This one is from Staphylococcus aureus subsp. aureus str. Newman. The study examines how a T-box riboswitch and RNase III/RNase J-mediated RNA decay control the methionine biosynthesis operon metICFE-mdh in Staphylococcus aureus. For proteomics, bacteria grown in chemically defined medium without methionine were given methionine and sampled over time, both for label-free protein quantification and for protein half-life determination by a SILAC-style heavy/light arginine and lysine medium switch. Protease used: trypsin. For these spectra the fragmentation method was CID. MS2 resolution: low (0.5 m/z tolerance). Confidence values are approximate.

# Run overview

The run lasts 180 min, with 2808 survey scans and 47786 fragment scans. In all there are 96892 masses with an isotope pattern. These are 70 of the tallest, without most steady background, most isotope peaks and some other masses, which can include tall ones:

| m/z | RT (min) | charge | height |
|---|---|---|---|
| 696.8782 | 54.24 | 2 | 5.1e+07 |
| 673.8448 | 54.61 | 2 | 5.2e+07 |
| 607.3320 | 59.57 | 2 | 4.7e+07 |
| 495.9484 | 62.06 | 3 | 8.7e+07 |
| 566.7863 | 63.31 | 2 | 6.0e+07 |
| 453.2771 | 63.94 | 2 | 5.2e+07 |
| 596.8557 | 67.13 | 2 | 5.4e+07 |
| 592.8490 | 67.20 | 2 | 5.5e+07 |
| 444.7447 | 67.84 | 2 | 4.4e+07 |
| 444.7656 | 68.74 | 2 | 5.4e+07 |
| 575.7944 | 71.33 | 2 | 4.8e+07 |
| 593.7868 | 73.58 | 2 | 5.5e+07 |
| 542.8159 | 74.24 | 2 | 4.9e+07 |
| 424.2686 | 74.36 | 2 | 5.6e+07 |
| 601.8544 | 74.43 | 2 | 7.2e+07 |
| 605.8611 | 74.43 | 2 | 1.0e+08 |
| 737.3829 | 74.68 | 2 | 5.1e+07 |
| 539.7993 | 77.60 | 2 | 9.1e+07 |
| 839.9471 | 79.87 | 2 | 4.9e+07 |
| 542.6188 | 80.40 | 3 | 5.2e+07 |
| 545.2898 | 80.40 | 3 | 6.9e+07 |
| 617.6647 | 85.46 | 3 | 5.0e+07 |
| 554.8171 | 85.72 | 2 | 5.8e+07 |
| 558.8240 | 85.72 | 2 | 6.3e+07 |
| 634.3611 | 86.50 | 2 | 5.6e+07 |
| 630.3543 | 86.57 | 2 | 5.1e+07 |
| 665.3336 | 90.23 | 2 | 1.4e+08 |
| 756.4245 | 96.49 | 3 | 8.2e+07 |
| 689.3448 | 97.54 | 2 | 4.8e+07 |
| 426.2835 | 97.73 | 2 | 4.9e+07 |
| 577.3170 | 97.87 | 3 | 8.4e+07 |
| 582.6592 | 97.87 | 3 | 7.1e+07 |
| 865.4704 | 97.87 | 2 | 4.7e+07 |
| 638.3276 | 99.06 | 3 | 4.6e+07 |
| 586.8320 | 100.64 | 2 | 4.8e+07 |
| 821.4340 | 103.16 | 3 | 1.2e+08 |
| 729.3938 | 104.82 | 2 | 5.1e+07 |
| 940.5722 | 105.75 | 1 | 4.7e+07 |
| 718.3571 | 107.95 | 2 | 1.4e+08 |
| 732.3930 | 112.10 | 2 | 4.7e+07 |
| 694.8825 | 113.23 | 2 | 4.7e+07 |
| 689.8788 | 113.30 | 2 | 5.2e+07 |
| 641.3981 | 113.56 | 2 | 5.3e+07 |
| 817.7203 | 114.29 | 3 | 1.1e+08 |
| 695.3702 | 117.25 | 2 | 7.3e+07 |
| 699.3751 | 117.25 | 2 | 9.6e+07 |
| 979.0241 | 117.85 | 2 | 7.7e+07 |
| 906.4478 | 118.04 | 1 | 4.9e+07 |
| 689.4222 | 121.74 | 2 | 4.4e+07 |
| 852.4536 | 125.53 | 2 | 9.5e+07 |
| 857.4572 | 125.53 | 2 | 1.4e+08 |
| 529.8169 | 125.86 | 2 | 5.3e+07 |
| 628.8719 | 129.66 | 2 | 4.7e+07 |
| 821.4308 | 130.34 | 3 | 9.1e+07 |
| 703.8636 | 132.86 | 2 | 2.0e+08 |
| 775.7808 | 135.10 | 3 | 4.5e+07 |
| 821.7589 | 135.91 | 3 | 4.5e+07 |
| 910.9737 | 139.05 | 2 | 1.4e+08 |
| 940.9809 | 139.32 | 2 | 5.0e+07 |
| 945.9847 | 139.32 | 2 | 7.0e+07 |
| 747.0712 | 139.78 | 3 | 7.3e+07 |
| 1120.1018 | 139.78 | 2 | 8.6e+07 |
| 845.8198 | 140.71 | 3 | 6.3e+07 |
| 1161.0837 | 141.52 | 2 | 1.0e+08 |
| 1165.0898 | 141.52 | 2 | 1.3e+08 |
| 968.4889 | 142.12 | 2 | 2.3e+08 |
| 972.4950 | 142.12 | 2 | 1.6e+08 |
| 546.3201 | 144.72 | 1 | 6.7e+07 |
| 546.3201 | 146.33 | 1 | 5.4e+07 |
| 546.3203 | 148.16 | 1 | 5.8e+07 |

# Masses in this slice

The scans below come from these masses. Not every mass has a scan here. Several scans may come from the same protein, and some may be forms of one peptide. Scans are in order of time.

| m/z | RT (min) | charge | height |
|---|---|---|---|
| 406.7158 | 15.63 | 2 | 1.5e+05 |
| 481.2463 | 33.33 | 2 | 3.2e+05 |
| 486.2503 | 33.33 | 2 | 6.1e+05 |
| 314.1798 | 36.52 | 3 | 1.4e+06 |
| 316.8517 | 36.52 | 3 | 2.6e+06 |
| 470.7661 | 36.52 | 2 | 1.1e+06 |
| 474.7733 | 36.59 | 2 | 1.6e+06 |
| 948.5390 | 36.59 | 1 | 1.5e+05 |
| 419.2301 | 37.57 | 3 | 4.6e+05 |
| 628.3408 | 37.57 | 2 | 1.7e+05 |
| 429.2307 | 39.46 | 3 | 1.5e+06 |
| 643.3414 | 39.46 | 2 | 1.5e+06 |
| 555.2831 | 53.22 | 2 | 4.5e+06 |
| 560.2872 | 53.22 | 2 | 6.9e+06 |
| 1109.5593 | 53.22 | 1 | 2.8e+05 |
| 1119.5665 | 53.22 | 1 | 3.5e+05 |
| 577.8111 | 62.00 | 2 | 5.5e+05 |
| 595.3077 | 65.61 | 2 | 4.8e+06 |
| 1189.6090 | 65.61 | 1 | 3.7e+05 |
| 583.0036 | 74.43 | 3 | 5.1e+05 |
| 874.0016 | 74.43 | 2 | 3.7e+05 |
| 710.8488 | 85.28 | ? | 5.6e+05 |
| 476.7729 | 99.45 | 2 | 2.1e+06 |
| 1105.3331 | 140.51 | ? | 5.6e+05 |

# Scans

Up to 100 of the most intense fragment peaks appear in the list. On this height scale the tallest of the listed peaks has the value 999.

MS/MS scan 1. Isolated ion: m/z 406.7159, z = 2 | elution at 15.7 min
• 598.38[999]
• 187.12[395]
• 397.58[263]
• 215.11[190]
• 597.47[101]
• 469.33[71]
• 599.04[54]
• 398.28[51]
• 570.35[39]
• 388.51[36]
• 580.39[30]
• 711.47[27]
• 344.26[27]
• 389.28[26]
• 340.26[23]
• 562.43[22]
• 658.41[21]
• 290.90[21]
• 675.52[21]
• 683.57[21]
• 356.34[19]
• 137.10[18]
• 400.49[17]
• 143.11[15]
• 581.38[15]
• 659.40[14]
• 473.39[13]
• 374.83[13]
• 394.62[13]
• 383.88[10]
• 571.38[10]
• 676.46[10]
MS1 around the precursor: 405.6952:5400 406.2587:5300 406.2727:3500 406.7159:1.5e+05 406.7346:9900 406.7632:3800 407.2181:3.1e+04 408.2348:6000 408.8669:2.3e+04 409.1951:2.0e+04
Peak assignments: 340.26 y3, 469.33 y4, 598.38 y5, 711.47 y6, 215.11 b2, 344.26 b3, 658.41 b6, 580.39 y5-H2O, 187.12 a2, 397.58 precursor-H2O^2
Potential peptides:
  TLEEGQK[Label:13C(6)15N(2)]: 0.99

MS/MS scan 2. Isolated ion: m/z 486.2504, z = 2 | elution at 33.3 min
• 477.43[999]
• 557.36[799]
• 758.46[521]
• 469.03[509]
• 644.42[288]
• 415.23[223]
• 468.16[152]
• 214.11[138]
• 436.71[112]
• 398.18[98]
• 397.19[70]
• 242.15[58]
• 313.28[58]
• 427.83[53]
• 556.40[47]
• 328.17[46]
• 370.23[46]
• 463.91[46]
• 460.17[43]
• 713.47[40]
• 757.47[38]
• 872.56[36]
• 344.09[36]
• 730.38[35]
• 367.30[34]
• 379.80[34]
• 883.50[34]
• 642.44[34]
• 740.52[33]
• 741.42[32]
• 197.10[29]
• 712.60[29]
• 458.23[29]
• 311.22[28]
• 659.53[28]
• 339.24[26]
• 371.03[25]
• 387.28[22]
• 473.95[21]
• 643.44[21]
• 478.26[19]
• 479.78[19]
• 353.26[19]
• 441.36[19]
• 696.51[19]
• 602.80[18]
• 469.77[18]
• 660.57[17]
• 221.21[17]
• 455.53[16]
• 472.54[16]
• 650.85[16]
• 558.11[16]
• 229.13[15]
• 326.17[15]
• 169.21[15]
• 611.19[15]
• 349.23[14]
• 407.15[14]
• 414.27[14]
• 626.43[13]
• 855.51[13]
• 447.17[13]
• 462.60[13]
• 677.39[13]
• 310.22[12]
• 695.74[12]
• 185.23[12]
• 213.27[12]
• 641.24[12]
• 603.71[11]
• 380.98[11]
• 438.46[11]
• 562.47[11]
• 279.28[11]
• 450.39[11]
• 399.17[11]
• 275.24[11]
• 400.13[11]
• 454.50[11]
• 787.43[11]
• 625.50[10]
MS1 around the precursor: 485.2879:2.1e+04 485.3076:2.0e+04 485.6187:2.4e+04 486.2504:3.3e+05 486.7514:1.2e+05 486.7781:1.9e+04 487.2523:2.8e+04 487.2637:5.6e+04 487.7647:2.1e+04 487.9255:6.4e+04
Peak assignments: 242.15 y2, 313.28 y3, 557.36 y5, 644.42 y6, 758.46 y7, 379.80 y7^2, 872.56 y8, 436.71 y8^2, 214.11 b2, 328.17 b3, 415.23 b4, 730.38 b7, 197.10 b2-NH3, 311.22 b3-NH3, 397.19 b4-H2O, 398.18 b4-NH3, 477.43 precursor-H2O^2, 399.17 b4-NH3 M+1
Potential peptides:
  VNNSPFAGR[Label:13C(6)15N(4)]: 0.99

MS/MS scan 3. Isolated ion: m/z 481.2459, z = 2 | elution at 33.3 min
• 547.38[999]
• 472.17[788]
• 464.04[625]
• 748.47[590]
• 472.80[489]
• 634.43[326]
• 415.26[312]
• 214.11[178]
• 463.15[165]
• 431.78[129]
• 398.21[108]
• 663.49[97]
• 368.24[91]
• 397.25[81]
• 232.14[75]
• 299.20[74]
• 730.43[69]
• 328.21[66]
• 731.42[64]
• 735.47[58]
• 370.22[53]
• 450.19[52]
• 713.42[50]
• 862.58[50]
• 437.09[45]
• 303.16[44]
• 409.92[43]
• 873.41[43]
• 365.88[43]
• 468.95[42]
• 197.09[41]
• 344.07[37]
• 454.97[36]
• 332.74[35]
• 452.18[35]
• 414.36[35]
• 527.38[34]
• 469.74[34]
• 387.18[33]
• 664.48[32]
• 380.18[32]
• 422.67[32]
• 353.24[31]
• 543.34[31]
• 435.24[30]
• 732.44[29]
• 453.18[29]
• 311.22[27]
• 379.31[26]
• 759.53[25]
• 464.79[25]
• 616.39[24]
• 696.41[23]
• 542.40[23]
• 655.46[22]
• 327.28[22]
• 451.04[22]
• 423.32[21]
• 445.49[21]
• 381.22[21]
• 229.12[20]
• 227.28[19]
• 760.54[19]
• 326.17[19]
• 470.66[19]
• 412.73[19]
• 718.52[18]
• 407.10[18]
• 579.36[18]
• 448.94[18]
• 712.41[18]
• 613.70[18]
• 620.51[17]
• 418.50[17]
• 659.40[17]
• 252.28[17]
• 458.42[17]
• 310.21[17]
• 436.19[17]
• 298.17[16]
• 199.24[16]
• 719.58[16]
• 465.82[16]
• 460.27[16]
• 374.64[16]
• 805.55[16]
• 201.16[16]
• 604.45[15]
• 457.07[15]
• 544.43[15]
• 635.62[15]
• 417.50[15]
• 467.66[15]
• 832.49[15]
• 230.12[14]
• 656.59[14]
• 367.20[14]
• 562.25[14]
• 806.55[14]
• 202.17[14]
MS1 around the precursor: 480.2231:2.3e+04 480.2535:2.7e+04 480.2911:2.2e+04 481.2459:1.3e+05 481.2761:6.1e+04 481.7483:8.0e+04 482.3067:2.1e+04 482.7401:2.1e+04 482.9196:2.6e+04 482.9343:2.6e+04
Relative to scan 2, the neutral mass is about 10.01 Da lighter. The peaks in common include that scan's b2, b3 and b4. Shifted by that mass: that scan's y2 to 232.14, y3 to 303.16, y5 to 547.38, y6 to 634.43, y7 to 748.47.
Peak assignments: 232.14 y2, 303.16 y3, 547.38 y5, 634.43 y6, 748.47 y7, 862.58 y8, 431.78 y8^2, 214.11 b2, 328.21 b3, 415.26 b4, 616.39 y6-H2O, 197.09 b2-NH3, 311.22 b3-NH3, 397.25 b4-H2O, 398.21 b4-NH3, 713.42 b7-NH3, 472.17 precursor-H2O^2, 635.62 y6 M+1
Potential peptides:
  VNNSPFAGR: 0.99

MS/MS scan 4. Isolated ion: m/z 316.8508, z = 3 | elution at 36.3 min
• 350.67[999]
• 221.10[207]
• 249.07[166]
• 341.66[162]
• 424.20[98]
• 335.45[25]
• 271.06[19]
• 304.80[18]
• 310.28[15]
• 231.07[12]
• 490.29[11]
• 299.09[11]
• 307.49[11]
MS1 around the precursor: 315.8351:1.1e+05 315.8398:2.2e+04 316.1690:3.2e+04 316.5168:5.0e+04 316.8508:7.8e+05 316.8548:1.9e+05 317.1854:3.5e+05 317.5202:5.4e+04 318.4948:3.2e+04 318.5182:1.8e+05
Peak assignments: 350.67 y6^2, 424.20 y7^2, 249.07 b2, 335.45 y3-H2O, 341.66 y6-H2O^2, 221.10 a2 or b4-H2O^2
Potential peptides:
  TFPLHTPK[Label:13C(6)15N(2)]: 0.99

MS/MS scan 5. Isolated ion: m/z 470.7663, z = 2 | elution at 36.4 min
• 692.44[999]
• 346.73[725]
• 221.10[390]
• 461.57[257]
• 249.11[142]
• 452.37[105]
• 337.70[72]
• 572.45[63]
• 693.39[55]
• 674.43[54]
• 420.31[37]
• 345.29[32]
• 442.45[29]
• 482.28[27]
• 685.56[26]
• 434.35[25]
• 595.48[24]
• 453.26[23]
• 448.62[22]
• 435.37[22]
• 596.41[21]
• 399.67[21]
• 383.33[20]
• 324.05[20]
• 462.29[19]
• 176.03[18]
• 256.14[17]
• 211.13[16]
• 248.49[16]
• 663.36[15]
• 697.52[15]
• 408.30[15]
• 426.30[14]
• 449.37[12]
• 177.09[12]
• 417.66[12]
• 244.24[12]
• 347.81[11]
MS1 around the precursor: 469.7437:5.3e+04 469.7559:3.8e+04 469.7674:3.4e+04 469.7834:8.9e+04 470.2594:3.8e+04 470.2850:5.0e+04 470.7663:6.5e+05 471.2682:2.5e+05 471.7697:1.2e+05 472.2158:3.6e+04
Compared with scan 4, this peptide measures about 8.01 Da lighter. The peaks in common include that scan's b2. Shifted by that mass, divided by the ion's charge: scan 4's y6^2 to 346.73, y7^2 to 420.31.
Peak assignments: 244.24 y2, 345.29 y3, 482.28 y4, 595.48 y5, 692.44 y6, 346.73 y6^2, 420.31 y7^2, 249.11 b2, 596.41 b5, 674.43 y6-H2O, 221.10 a2, 461.57 precursor-H2O^2, 693.39 y6 M+1
Potential peptides:
  TFPLHTPK: 0.99

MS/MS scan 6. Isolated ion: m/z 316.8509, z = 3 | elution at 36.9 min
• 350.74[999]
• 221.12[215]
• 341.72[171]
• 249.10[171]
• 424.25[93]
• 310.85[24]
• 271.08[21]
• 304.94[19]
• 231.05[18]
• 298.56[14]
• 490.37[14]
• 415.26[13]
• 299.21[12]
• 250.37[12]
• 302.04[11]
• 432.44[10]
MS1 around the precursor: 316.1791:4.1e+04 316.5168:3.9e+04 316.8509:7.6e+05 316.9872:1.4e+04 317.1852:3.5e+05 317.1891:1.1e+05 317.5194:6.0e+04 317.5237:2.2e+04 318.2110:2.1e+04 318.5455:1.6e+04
The same precursor as scan 4. Shared peaks include scan 4's b2, y6^2 and y7^2.
Peak assignments: 350.74 y6^2, 424.25 y7^2, 249.10 b2, 341.72 y6-H2O^2, 221.12 a2 or b4-H2O^2, 310.85 precursor-H2O^3
Potential peptides:
  TFPLHTPK[Label:13C(6)15N(2)]: 0.99

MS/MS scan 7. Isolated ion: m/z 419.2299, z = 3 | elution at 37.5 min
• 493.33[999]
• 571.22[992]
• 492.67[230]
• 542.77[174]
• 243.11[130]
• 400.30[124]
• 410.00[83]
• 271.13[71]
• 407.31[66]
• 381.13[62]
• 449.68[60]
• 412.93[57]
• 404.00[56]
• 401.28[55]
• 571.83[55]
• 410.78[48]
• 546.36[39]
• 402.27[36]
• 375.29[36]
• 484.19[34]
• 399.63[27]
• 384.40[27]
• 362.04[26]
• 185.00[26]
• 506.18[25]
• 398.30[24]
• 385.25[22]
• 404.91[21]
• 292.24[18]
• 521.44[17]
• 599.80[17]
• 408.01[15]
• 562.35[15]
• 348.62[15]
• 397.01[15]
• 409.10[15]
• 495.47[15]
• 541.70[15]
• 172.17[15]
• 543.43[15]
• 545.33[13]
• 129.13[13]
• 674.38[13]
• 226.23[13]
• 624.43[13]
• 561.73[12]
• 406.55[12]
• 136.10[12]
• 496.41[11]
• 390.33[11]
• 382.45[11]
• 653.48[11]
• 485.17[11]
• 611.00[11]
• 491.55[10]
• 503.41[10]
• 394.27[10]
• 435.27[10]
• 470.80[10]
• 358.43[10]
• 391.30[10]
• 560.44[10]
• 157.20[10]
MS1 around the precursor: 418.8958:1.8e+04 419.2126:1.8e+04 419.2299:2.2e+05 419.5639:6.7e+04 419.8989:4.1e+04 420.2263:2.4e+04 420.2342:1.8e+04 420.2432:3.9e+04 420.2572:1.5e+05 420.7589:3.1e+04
Peak assignments: 449.68 y7^2, 493.33 y8^2, 571.22 y10^2, 400.30 y11^3, 271.13 b4, 410.00 b9-H2O^2, 243.11 a4
Potential peptides:
  GGGVSETFTVR[Label:13C(6)15N(4)]K[Label:13C(6)15N(2)]: 0.99

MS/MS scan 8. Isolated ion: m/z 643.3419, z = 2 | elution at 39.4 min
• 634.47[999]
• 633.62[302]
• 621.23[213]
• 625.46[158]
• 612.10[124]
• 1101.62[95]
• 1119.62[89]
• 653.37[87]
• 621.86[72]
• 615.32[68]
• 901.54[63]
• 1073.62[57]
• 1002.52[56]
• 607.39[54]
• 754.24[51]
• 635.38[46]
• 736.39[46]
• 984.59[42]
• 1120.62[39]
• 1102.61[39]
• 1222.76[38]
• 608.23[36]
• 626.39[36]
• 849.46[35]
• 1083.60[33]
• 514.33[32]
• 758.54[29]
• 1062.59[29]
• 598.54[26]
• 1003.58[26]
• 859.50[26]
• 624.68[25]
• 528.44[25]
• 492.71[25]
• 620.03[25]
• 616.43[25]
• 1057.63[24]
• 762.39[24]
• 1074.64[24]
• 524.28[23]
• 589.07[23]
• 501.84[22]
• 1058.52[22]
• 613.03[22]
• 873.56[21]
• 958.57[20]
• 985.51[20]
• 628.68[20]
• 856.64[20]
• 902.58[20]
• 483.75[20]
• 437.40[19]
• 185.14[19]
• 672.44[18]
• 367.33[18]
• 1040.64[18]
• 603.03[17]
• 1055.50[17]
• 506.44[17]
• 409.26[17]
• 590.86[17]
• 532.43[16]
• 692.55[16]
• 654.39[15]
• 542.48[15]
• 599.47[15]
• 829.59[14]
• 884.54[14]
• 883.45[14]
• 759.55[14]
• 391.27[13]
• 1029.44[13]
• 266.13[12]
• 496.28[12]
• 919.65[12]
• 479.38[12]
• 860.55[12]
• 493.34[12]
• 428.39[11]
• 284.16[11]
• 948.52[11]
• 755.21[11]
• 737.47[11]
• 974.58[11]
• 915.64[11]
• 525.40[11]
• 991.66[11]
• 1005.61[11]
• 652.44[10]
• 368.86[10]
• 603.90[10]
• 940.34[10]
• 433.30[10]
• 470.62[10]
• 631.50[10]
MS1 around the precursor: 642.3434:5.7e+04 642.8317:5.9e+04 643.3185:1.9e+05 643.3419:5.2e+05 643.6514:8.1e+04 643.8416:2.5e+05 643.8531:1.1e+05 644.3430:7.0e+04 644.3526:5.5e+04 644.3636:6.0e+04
Peak assignments: 762.39 y6, 849.46 y7, 1062.59 y10, 1119.62 y11, 524.28 b6, 653.37 b7, 901.54 b9, 1002.52 b10, 1101.62 b11, 514.33 y4-H2O, 615.32 y5-H2O, 736.39 b8-H2O, 984.59 b10-H2O, 1083.60 b11-H2O, 625.46 a7, 873.56 a9, 1073.62 a11, 634.47 precursor-H2O^2, 525.40 b6 M+1, 654.39 b7 M+1, 902.58 b9 M+1, 1003.58 b10 M+1, 1120.62 y11 M+1
Potential peptides:
  R[Label:13C(6)15N(4)]GGGVSETFTVR[Label:13C(6)15N(4)]: 0.99

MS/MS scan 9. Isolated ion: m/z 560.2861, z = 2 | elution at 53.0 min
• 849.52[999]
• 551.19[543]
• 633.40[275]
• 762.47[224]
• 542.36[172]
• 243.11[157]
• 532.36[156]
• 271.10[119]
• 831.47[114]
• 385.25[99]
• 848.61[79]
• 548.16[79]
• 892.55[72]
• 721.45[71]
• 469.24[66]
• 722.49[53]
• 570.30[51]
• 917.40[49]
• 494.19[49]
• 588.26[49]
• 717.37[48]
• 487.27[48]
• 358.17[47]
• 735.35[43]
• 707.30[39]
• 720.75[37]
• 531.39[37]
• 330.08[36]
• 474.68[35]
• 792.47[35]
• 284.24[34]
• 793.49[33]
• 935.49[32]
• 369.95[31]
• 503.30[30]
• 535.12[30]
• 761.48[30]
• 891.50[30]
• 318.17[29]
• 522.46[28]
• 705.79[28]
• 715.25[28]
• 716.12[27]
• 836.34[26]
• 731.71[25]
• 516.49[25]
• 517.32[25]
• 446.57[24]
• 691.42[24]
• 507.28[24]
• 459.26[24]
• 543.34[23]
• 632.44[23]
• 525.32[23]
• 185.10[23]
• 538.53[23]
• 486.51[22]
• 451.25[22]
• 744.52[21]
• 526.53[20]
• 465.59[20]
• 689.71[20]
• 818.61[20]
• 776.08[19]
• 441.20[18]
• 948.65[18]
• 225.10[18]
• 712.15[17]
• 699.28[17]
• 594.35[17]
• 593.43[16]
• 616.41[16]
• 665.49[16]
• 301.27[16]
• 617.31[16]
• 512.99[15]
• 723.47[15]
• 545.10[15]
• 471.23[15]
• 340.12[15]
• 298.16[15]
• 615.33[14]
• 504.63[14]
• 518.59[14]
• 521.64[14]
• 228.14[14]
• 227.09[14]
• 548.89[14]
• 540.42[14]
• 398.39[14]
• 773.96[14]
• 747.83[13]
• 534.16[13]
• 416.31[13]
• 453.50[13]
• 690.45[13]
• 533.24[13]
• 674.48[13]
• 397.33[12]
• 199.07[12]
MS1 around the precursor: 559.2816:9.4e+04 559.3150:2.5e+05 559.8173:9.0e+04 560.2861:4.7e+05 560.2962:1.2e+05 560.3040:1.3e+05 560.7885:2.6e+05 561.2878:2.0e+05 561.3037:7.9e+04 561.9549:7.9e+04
Relative to scan 8, the neutral mass is about 166.11 Da lighter. Shared peaks include scan 8's y6 and y7. Moved by the same mass: scan 8's b6 to 358.17 (b5 here), b7 to 487.27 (b6 here), b9 to 735.35 (b8 here), b10 to 836.34 (b9 here), b11 to 935.49 (b10 here).
Peak assignments: 185.10 y1, 284.24 y2, 385.25 y3, 532.36 y4, 633.40 y5, 762.47 y6, 849.52 y7, 271.10 b4, 358.17 b5, 487.27 b6, 588.26 b7, 735.35 b8, 836.34 b9, 935.49 b10, 744.52 y6-H2O, 831.47 y7-H2O, 469.24 b6-H2O, 570.30 b7-H2O, 717.37 b8-H2O, 917.40 b10-H2O, 243.11 a4, 459.26 a6, 551.19 precursor-H2O^2, 533.24 y4 M+1
Potential peptides:
  GGGVSETFTVR[Label:13C(6)15N(4)]: 0.99

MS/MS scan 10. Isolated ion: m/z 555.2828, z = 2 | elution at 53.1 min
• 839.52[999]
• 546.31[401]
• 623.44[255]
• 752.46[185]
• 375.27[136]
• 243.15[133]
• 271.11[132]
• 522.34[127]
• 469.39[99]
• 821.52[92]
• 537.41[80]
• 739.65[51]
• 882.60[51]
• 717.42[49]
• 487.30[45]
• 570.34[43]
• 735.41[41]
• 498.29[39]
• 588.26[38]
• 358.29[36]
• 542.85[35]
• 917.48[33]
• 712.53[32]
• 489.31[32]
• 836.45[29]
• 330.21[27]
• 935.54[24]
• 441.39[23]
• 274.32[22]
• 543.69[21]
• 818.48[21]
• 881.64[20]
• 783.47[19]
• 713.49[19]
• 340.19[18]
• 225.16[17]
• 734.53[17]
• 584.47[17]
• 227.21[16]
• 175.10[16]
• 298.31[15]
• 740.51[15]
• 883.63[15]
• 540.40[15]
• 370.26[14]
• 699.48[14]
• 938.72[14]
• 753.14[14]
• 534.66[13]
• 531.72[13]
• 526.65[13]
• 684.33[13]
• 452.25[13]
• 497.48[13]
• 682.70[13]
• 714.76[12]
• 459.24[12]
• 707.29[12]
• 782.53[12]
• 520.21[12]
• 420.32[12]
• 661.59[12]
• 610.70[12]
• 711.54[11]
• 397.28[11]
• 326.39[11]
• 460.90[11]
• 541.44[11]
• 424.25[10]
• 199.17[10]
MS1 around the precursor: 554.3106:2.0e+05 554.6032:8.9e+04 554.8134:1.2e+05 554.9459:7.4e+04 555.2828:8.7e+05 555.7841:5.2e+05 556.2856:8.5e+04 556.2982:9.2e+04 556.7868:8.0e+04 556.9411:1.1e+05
Against scan 9, this peptide measures about 10.01 Da lighter. The peaks in common include that scan's b4, b6, b7, b9 and b10. Shifted by that mass: scan 9's y2 to 274.32, y3 to 375.27, y4 to 522.34, y5 to 623.44, y6 to 752.46.
Peak assignments: 274.32 y2, 375.27 y3, 522.34 y4, 623.44 y5, 752.46 y6, 839.52 y7, 498.29 y9^2, 271.11 b4, 487.30 b6, 588.26 b7, 836.45 b9, 935.54 b10, 821.52 y7-H2O, 489.31 y9-H2O^2, 469.39 b6-H2O, 570.34 b7-H2O, 717.42 b8-H2O, 818.48 b9-H2O, 917.48 b10-H2O, 243.15 a4, 330.21 a5, 546.31 precursor-H2O^2
Potential peptides:
  GGGVSETFTVR: 0.99

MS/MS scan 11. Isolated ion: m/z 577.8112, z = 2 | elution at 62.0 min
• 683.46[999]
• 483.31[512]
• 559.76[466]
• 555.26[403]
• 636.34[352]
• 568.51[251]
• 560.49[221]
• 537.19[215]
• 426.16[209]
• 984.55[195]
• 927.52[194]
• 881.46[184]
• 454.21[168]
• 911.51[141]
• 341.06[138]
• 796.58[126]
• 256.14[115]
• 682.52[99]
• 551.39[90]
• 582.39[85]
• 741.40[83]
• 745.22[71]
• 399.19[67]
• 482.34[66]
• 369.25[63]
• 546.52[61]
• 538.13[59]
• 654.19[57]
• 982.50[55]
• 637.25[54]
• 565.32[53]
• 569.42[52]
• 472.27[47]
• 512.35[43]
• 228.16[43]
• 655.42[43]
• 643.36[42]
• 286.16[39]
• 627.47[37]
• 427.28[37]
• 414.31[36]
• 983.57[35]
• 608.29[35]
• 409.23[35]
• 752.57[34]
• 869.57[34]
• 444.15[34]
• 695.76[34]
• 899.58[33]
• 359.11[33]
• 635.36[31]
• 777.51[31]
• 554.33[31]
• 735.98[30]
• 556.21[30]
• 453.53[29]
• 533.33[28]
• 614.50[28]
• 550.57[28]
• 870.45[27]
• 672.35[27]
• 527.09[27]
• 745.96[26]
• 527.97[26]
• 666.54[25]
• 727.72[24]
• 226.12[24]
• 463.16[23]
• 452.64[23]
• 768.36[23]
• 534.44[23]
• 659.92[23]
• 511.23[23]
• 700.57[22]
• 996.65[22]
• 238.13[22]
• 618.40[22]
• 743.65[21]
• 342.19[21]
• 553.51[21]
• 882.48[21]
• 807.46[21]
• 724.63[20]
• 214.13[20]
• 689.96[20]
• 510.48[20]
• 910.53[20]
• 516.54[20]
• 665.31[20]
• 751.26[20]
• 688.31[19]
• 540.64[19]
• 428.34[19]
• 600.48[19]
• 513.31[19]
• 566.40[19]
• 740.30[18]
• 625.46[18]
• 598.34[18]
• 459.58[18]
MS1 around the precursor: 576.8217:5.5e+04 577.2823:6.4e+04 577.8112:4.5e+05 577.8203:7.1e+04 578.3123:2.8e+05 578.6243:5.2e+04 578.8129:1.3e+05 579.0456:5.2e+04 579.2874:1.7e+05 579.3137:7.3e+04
Peak assignments: 256.14 y2, 369.25 y3, 483.31 y4, 582.39 y5, 683.46 y6, 796.58 y7, 911.51 y8, 359.11 b3, 472.27 b4, 672.35 b6, 238.13 y2-H2O, 565.32 y5-NH3, 226.12 b2-H2O, 341.06 b3-H2O, 454.21 b4-H2O, 555.26 b5-H2O, 768.36 b7-H2O, 881.46 b8-H2O, 982.50 b9-H2O, 566.40 y5-NH3 M+1
Potential peptides:
  ENDLTVNITK[Label:13C(6)15N(2)]: 0.99

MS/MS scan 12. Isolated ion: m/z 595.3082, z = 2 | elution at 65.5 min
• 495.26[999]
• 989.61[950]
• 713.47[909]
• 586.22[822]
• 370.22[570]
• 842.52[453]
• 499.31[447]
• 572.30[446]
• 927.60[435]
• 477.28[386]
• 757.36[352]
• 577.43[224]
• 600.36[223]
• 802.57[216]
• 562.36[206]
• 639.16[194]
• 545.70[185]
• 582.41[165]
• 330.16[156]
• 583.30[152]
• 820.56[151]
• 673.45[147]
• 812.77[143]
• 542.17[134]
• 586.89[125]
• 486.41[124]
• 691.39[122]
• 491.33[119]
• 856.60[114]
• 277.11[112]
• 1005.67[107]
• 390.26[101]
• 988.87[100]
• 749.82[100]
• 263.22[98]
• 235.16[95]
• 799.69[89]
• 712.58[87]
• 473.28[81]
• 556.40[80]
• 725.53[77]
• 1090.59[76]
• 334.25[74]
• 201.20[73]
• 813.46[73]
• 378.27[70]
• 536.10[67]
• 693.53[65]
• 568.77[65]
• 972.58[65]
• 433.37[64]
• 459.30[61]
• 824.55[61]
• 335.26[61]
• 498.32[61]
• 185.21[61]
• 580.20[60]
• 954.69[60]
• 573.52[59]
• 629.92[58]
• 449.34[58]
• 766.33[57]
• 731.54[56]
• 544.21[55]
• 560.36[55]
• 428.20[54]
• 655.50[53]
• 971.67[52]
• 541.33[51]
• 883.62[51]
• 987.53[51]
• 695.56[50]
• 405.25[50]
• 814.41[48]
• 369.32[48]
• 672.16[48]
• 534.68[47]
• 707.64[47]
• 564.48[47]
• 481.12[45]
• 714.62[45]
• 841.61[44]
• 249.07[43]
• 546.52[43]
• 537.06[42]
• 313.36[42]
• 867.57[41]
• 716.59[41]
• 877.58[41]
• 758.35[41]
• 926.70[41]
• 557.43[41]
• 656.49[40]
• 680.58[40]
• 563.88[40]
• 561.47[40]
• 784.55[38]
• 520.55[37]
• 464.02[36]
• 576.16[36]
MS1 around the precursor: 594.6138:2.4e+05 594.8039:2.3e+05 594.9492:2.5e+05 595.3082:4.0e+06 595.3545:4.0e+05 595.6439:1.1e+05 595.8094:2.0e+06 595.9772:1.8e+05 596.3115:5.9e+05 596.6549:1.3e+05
Peak assignments: 185.21 y1, 313.36 y2, 370.22 y3, 499.31 y4, 600.36 y5, 713.47 y6, 842.52 y7, 989.61 y8, 495.26 y8^2, 1090.59 y9, 201.20 b2, 477.28 b4, 691.39 b6, 820.56 b7, 877.58 b8, 1005.67 b9, 582.41 y5-H2O, 824.55 y7-H2O, 972.58 y8-NH3, 486.41 y8-H2O^2, 330.16 b3-H2O, 459.30 b4-H2O, 572.30 b5-H2O, 673.45 b6-H2O, 802.57 b7-H2O, 987.53 b9-H2O, 449.34 a4, 562.36 a5, 586.22 precursor-H2O^2, 714.62 y6 M+1
Potential peptides:
  VTFEITEGQR[Label:13C(6)15N(4)]: 0.99

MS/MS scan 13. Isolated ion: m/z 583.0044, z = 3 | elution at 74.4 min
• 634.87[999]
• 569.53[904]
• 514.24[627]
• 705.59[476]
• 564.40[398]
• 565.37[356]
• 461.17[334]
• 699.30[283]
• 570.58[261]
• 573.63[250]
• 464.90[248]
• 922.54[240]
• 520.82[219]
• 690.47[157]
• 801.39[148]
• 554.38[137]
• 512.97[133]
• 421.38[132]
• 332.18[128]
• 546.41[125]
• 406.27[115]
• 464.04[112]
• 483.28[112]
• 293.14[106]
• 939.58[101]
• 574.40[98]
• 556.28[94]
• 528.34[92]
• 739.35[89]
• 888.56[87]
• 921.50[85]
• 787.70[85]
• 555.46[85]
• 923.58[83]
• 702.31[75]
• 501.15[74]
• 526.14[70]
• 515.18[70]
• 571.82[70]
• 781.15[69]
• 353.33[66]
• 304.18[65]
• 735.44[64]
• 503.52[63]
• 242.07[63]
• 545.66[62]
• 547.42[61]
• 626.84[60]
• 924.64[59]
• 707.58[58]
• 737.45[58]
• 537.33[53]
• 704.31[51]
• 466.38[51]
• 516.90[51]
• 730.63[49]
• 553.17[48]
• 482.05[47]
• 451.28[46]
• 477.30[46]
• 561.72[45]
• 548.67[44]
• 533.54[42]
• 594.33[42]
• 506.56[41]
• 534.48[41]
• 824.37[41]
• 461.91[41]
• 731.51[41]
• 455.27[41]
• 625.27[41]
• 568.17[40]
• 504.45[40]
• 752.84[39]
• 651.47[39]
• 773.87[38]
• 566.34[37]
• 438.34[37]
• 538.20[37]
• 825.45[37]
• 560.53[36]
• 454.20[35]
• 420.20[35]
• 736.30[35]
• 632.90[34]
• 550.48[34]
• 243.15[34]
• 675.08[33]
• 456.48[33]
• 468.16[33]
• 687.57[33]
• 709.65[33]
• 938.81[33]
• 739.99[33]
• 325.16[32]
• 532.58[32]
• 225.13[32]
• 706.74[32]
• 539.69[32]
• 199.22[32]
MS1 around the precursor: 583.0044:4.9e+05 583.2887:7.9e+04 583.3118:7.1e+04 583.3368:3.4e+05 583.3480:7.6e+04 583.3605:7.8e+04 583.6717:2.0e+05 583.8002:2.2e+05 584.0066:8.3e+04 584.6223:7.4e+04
Peak assignments: 705.59 y6, 421.38 y7^2, 464.90 y8^2, 514.24 y9^2, 699.30 y12^2, 690.47 y12-H2O^2, 332.18 b3-H2O, 461.17 b4-H2O, 512.97 b9-H2O^2, 706.74 y6 M+1
Potential peptides:
  EGYELQVSK[Label:13C(6)15N(2)]PQVIIK[Label:13C(6)15N(2)]: 0.99

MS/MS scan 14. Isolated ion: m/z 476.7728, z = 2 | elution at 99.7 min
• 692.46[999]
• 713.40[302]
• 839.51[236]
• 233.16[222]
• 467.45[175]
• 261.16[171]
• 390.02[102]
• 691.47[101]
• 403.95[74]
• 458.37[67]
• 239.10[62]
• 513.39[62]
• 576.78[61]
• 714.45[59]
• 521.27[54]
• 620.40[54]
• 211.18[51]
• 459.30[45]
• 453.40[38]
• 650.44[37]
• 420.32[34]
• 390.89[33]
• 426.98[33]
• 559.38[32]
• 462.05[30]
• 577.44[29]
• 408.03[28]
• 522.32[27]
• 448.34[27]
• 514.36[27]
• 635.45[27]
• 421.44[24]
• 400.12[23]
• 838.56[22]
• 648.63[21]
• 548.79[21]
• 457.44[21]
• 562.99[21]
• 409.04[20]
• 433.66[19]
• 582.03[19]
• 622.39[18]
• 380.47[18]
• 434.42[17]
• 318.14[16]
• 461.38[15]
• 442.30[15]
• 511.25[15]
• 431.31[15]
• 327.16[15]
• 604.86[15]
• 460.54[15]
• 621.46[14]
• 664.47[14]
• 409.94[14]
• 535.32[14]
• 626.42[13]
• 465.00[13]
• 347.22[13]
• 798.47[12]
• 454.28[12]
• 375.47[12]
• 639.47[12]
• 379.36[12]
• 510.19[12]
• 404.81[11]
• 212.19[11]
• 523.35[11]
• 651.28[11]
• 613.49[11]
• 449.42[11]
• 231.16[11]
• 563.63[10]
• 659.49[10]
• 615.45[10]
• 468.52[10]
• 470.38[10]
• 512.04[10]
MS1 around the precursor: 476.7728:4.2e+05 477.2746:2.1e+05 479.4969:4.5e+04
Peak assignments: 635.45 y5, 692.46 y6, 839.51 y7, 420.32 y7^2, 261.16 b2, 233.16 a2, 467.45 precursor-H2O^2
Potential peptides:
  IFGYFGLK[Label:13C(6)15N(2)]: 0.90

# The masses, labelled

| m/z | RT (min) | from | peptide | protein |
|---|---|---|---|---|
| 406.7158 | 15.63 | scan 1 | TLEEGQK[Label:13C(6)15N(2)] | cspB |
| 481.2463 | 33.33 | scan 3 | VNNSPFAGR | bipA |
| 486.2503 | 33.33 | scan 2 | VNNSPFAGR[Label:13C(6)15N(4)] | bipA |
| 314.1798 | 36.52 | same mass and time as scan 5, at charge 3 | TFPLHTPK | rplS |
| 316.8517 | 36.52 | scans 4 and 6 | TFPLHTPK[Label:13C(6)15N(2)] | rplS |
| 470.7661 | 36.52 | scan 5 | TFPLHTPK | rplS |
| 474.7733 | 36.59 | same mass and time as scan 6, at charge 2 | TFPLHTPK[Label:13C(6)15N(2)] | rplS |
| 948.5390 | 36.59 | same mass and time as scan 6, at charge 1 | TFPLHTPK[Label:13C(6)15N(2)] | rplS |
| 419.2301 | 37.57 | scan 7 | GGGVSETFTVR[Label:13C(6)15N(4)]K[Label:13C(6)15N(2)] | rplS |
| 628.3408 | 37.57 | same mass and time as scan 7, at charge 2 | GGGVSETFTVR[Label:13C(6)15N(4)]K[Label:13C(6)15N(2)] | rplS |
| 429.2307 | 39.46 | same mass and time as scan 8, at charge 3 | R[Label:13C(6)15N(4)]GGGVSETFTVR[Label:13C(6)15N(4)] | rplS |
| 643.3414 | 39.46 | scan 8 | R[Label:13C(6)15N(4)]GGGVSETFTVR[Label:13C(6)15N(4)] | rplS |
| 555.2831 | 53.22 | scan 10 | GGGVSETFTVR | rplS |
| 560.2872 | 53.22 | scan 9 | GGGVSETFTVR[Label:13C(6)15N(4)] | rplS |
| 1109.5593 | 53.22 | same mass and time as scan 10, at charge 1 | GGGVSETFTVR | rplS |
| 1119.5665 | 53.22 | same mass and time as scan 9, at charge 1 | GGGVSETFTVR[Label:13C(6)15N(4)] | rplS |
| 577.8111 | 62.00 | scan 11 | ENDLTVNITK[Label:13C(6)15N(2)] | bipA |
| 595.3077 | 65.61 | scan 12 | VTFEITEGQR[Label:13C(6)15N(4)] | cspB |
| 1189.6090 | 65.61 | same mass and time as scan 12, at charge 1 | VTFEITEGQR[Label:13C(6)15N(4)] | cspB |
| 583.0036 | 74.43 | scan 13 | EGYELQVSK[Label:13C(6)15N(2)]PQVIIK[Label:13C(6)15N(2)] | bipA |
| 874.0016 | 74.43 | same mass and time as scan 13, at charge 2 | EGYELQVSK[Label:13C(6)15N(2)]PQVIIK[Label:13C(6)15N(2)] | bipA |
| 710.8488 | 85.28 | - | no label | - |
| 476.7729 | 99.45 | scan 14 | IFGYFGLK[Label:13C(6)15N(2)] | bipA |
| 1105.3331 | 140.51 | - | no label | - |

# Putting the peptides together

- Scans 1 and 12: 2 peptides of Cold shock protein CspA (cspB, A0A0H3KB01). These scans cover residues 40-56 of its 66 residues.
- Scans 2, 3, 11, 13 and 14: 4 peptides of Large ribosomal subunit assembly factor BipA (bipA, A0A0H3KC48). These scans cover residues 257-264, 316-324, 379-393 and 533-542 of its 615 residues.
- Scans 4, 5, 6, 7, 8, 9 and 10: 4 peptides of Large ribosomal subunit protein bL19 (rplS, A6QGE1). These scans cover residues 53-65 and 75-82 of its 116 residues.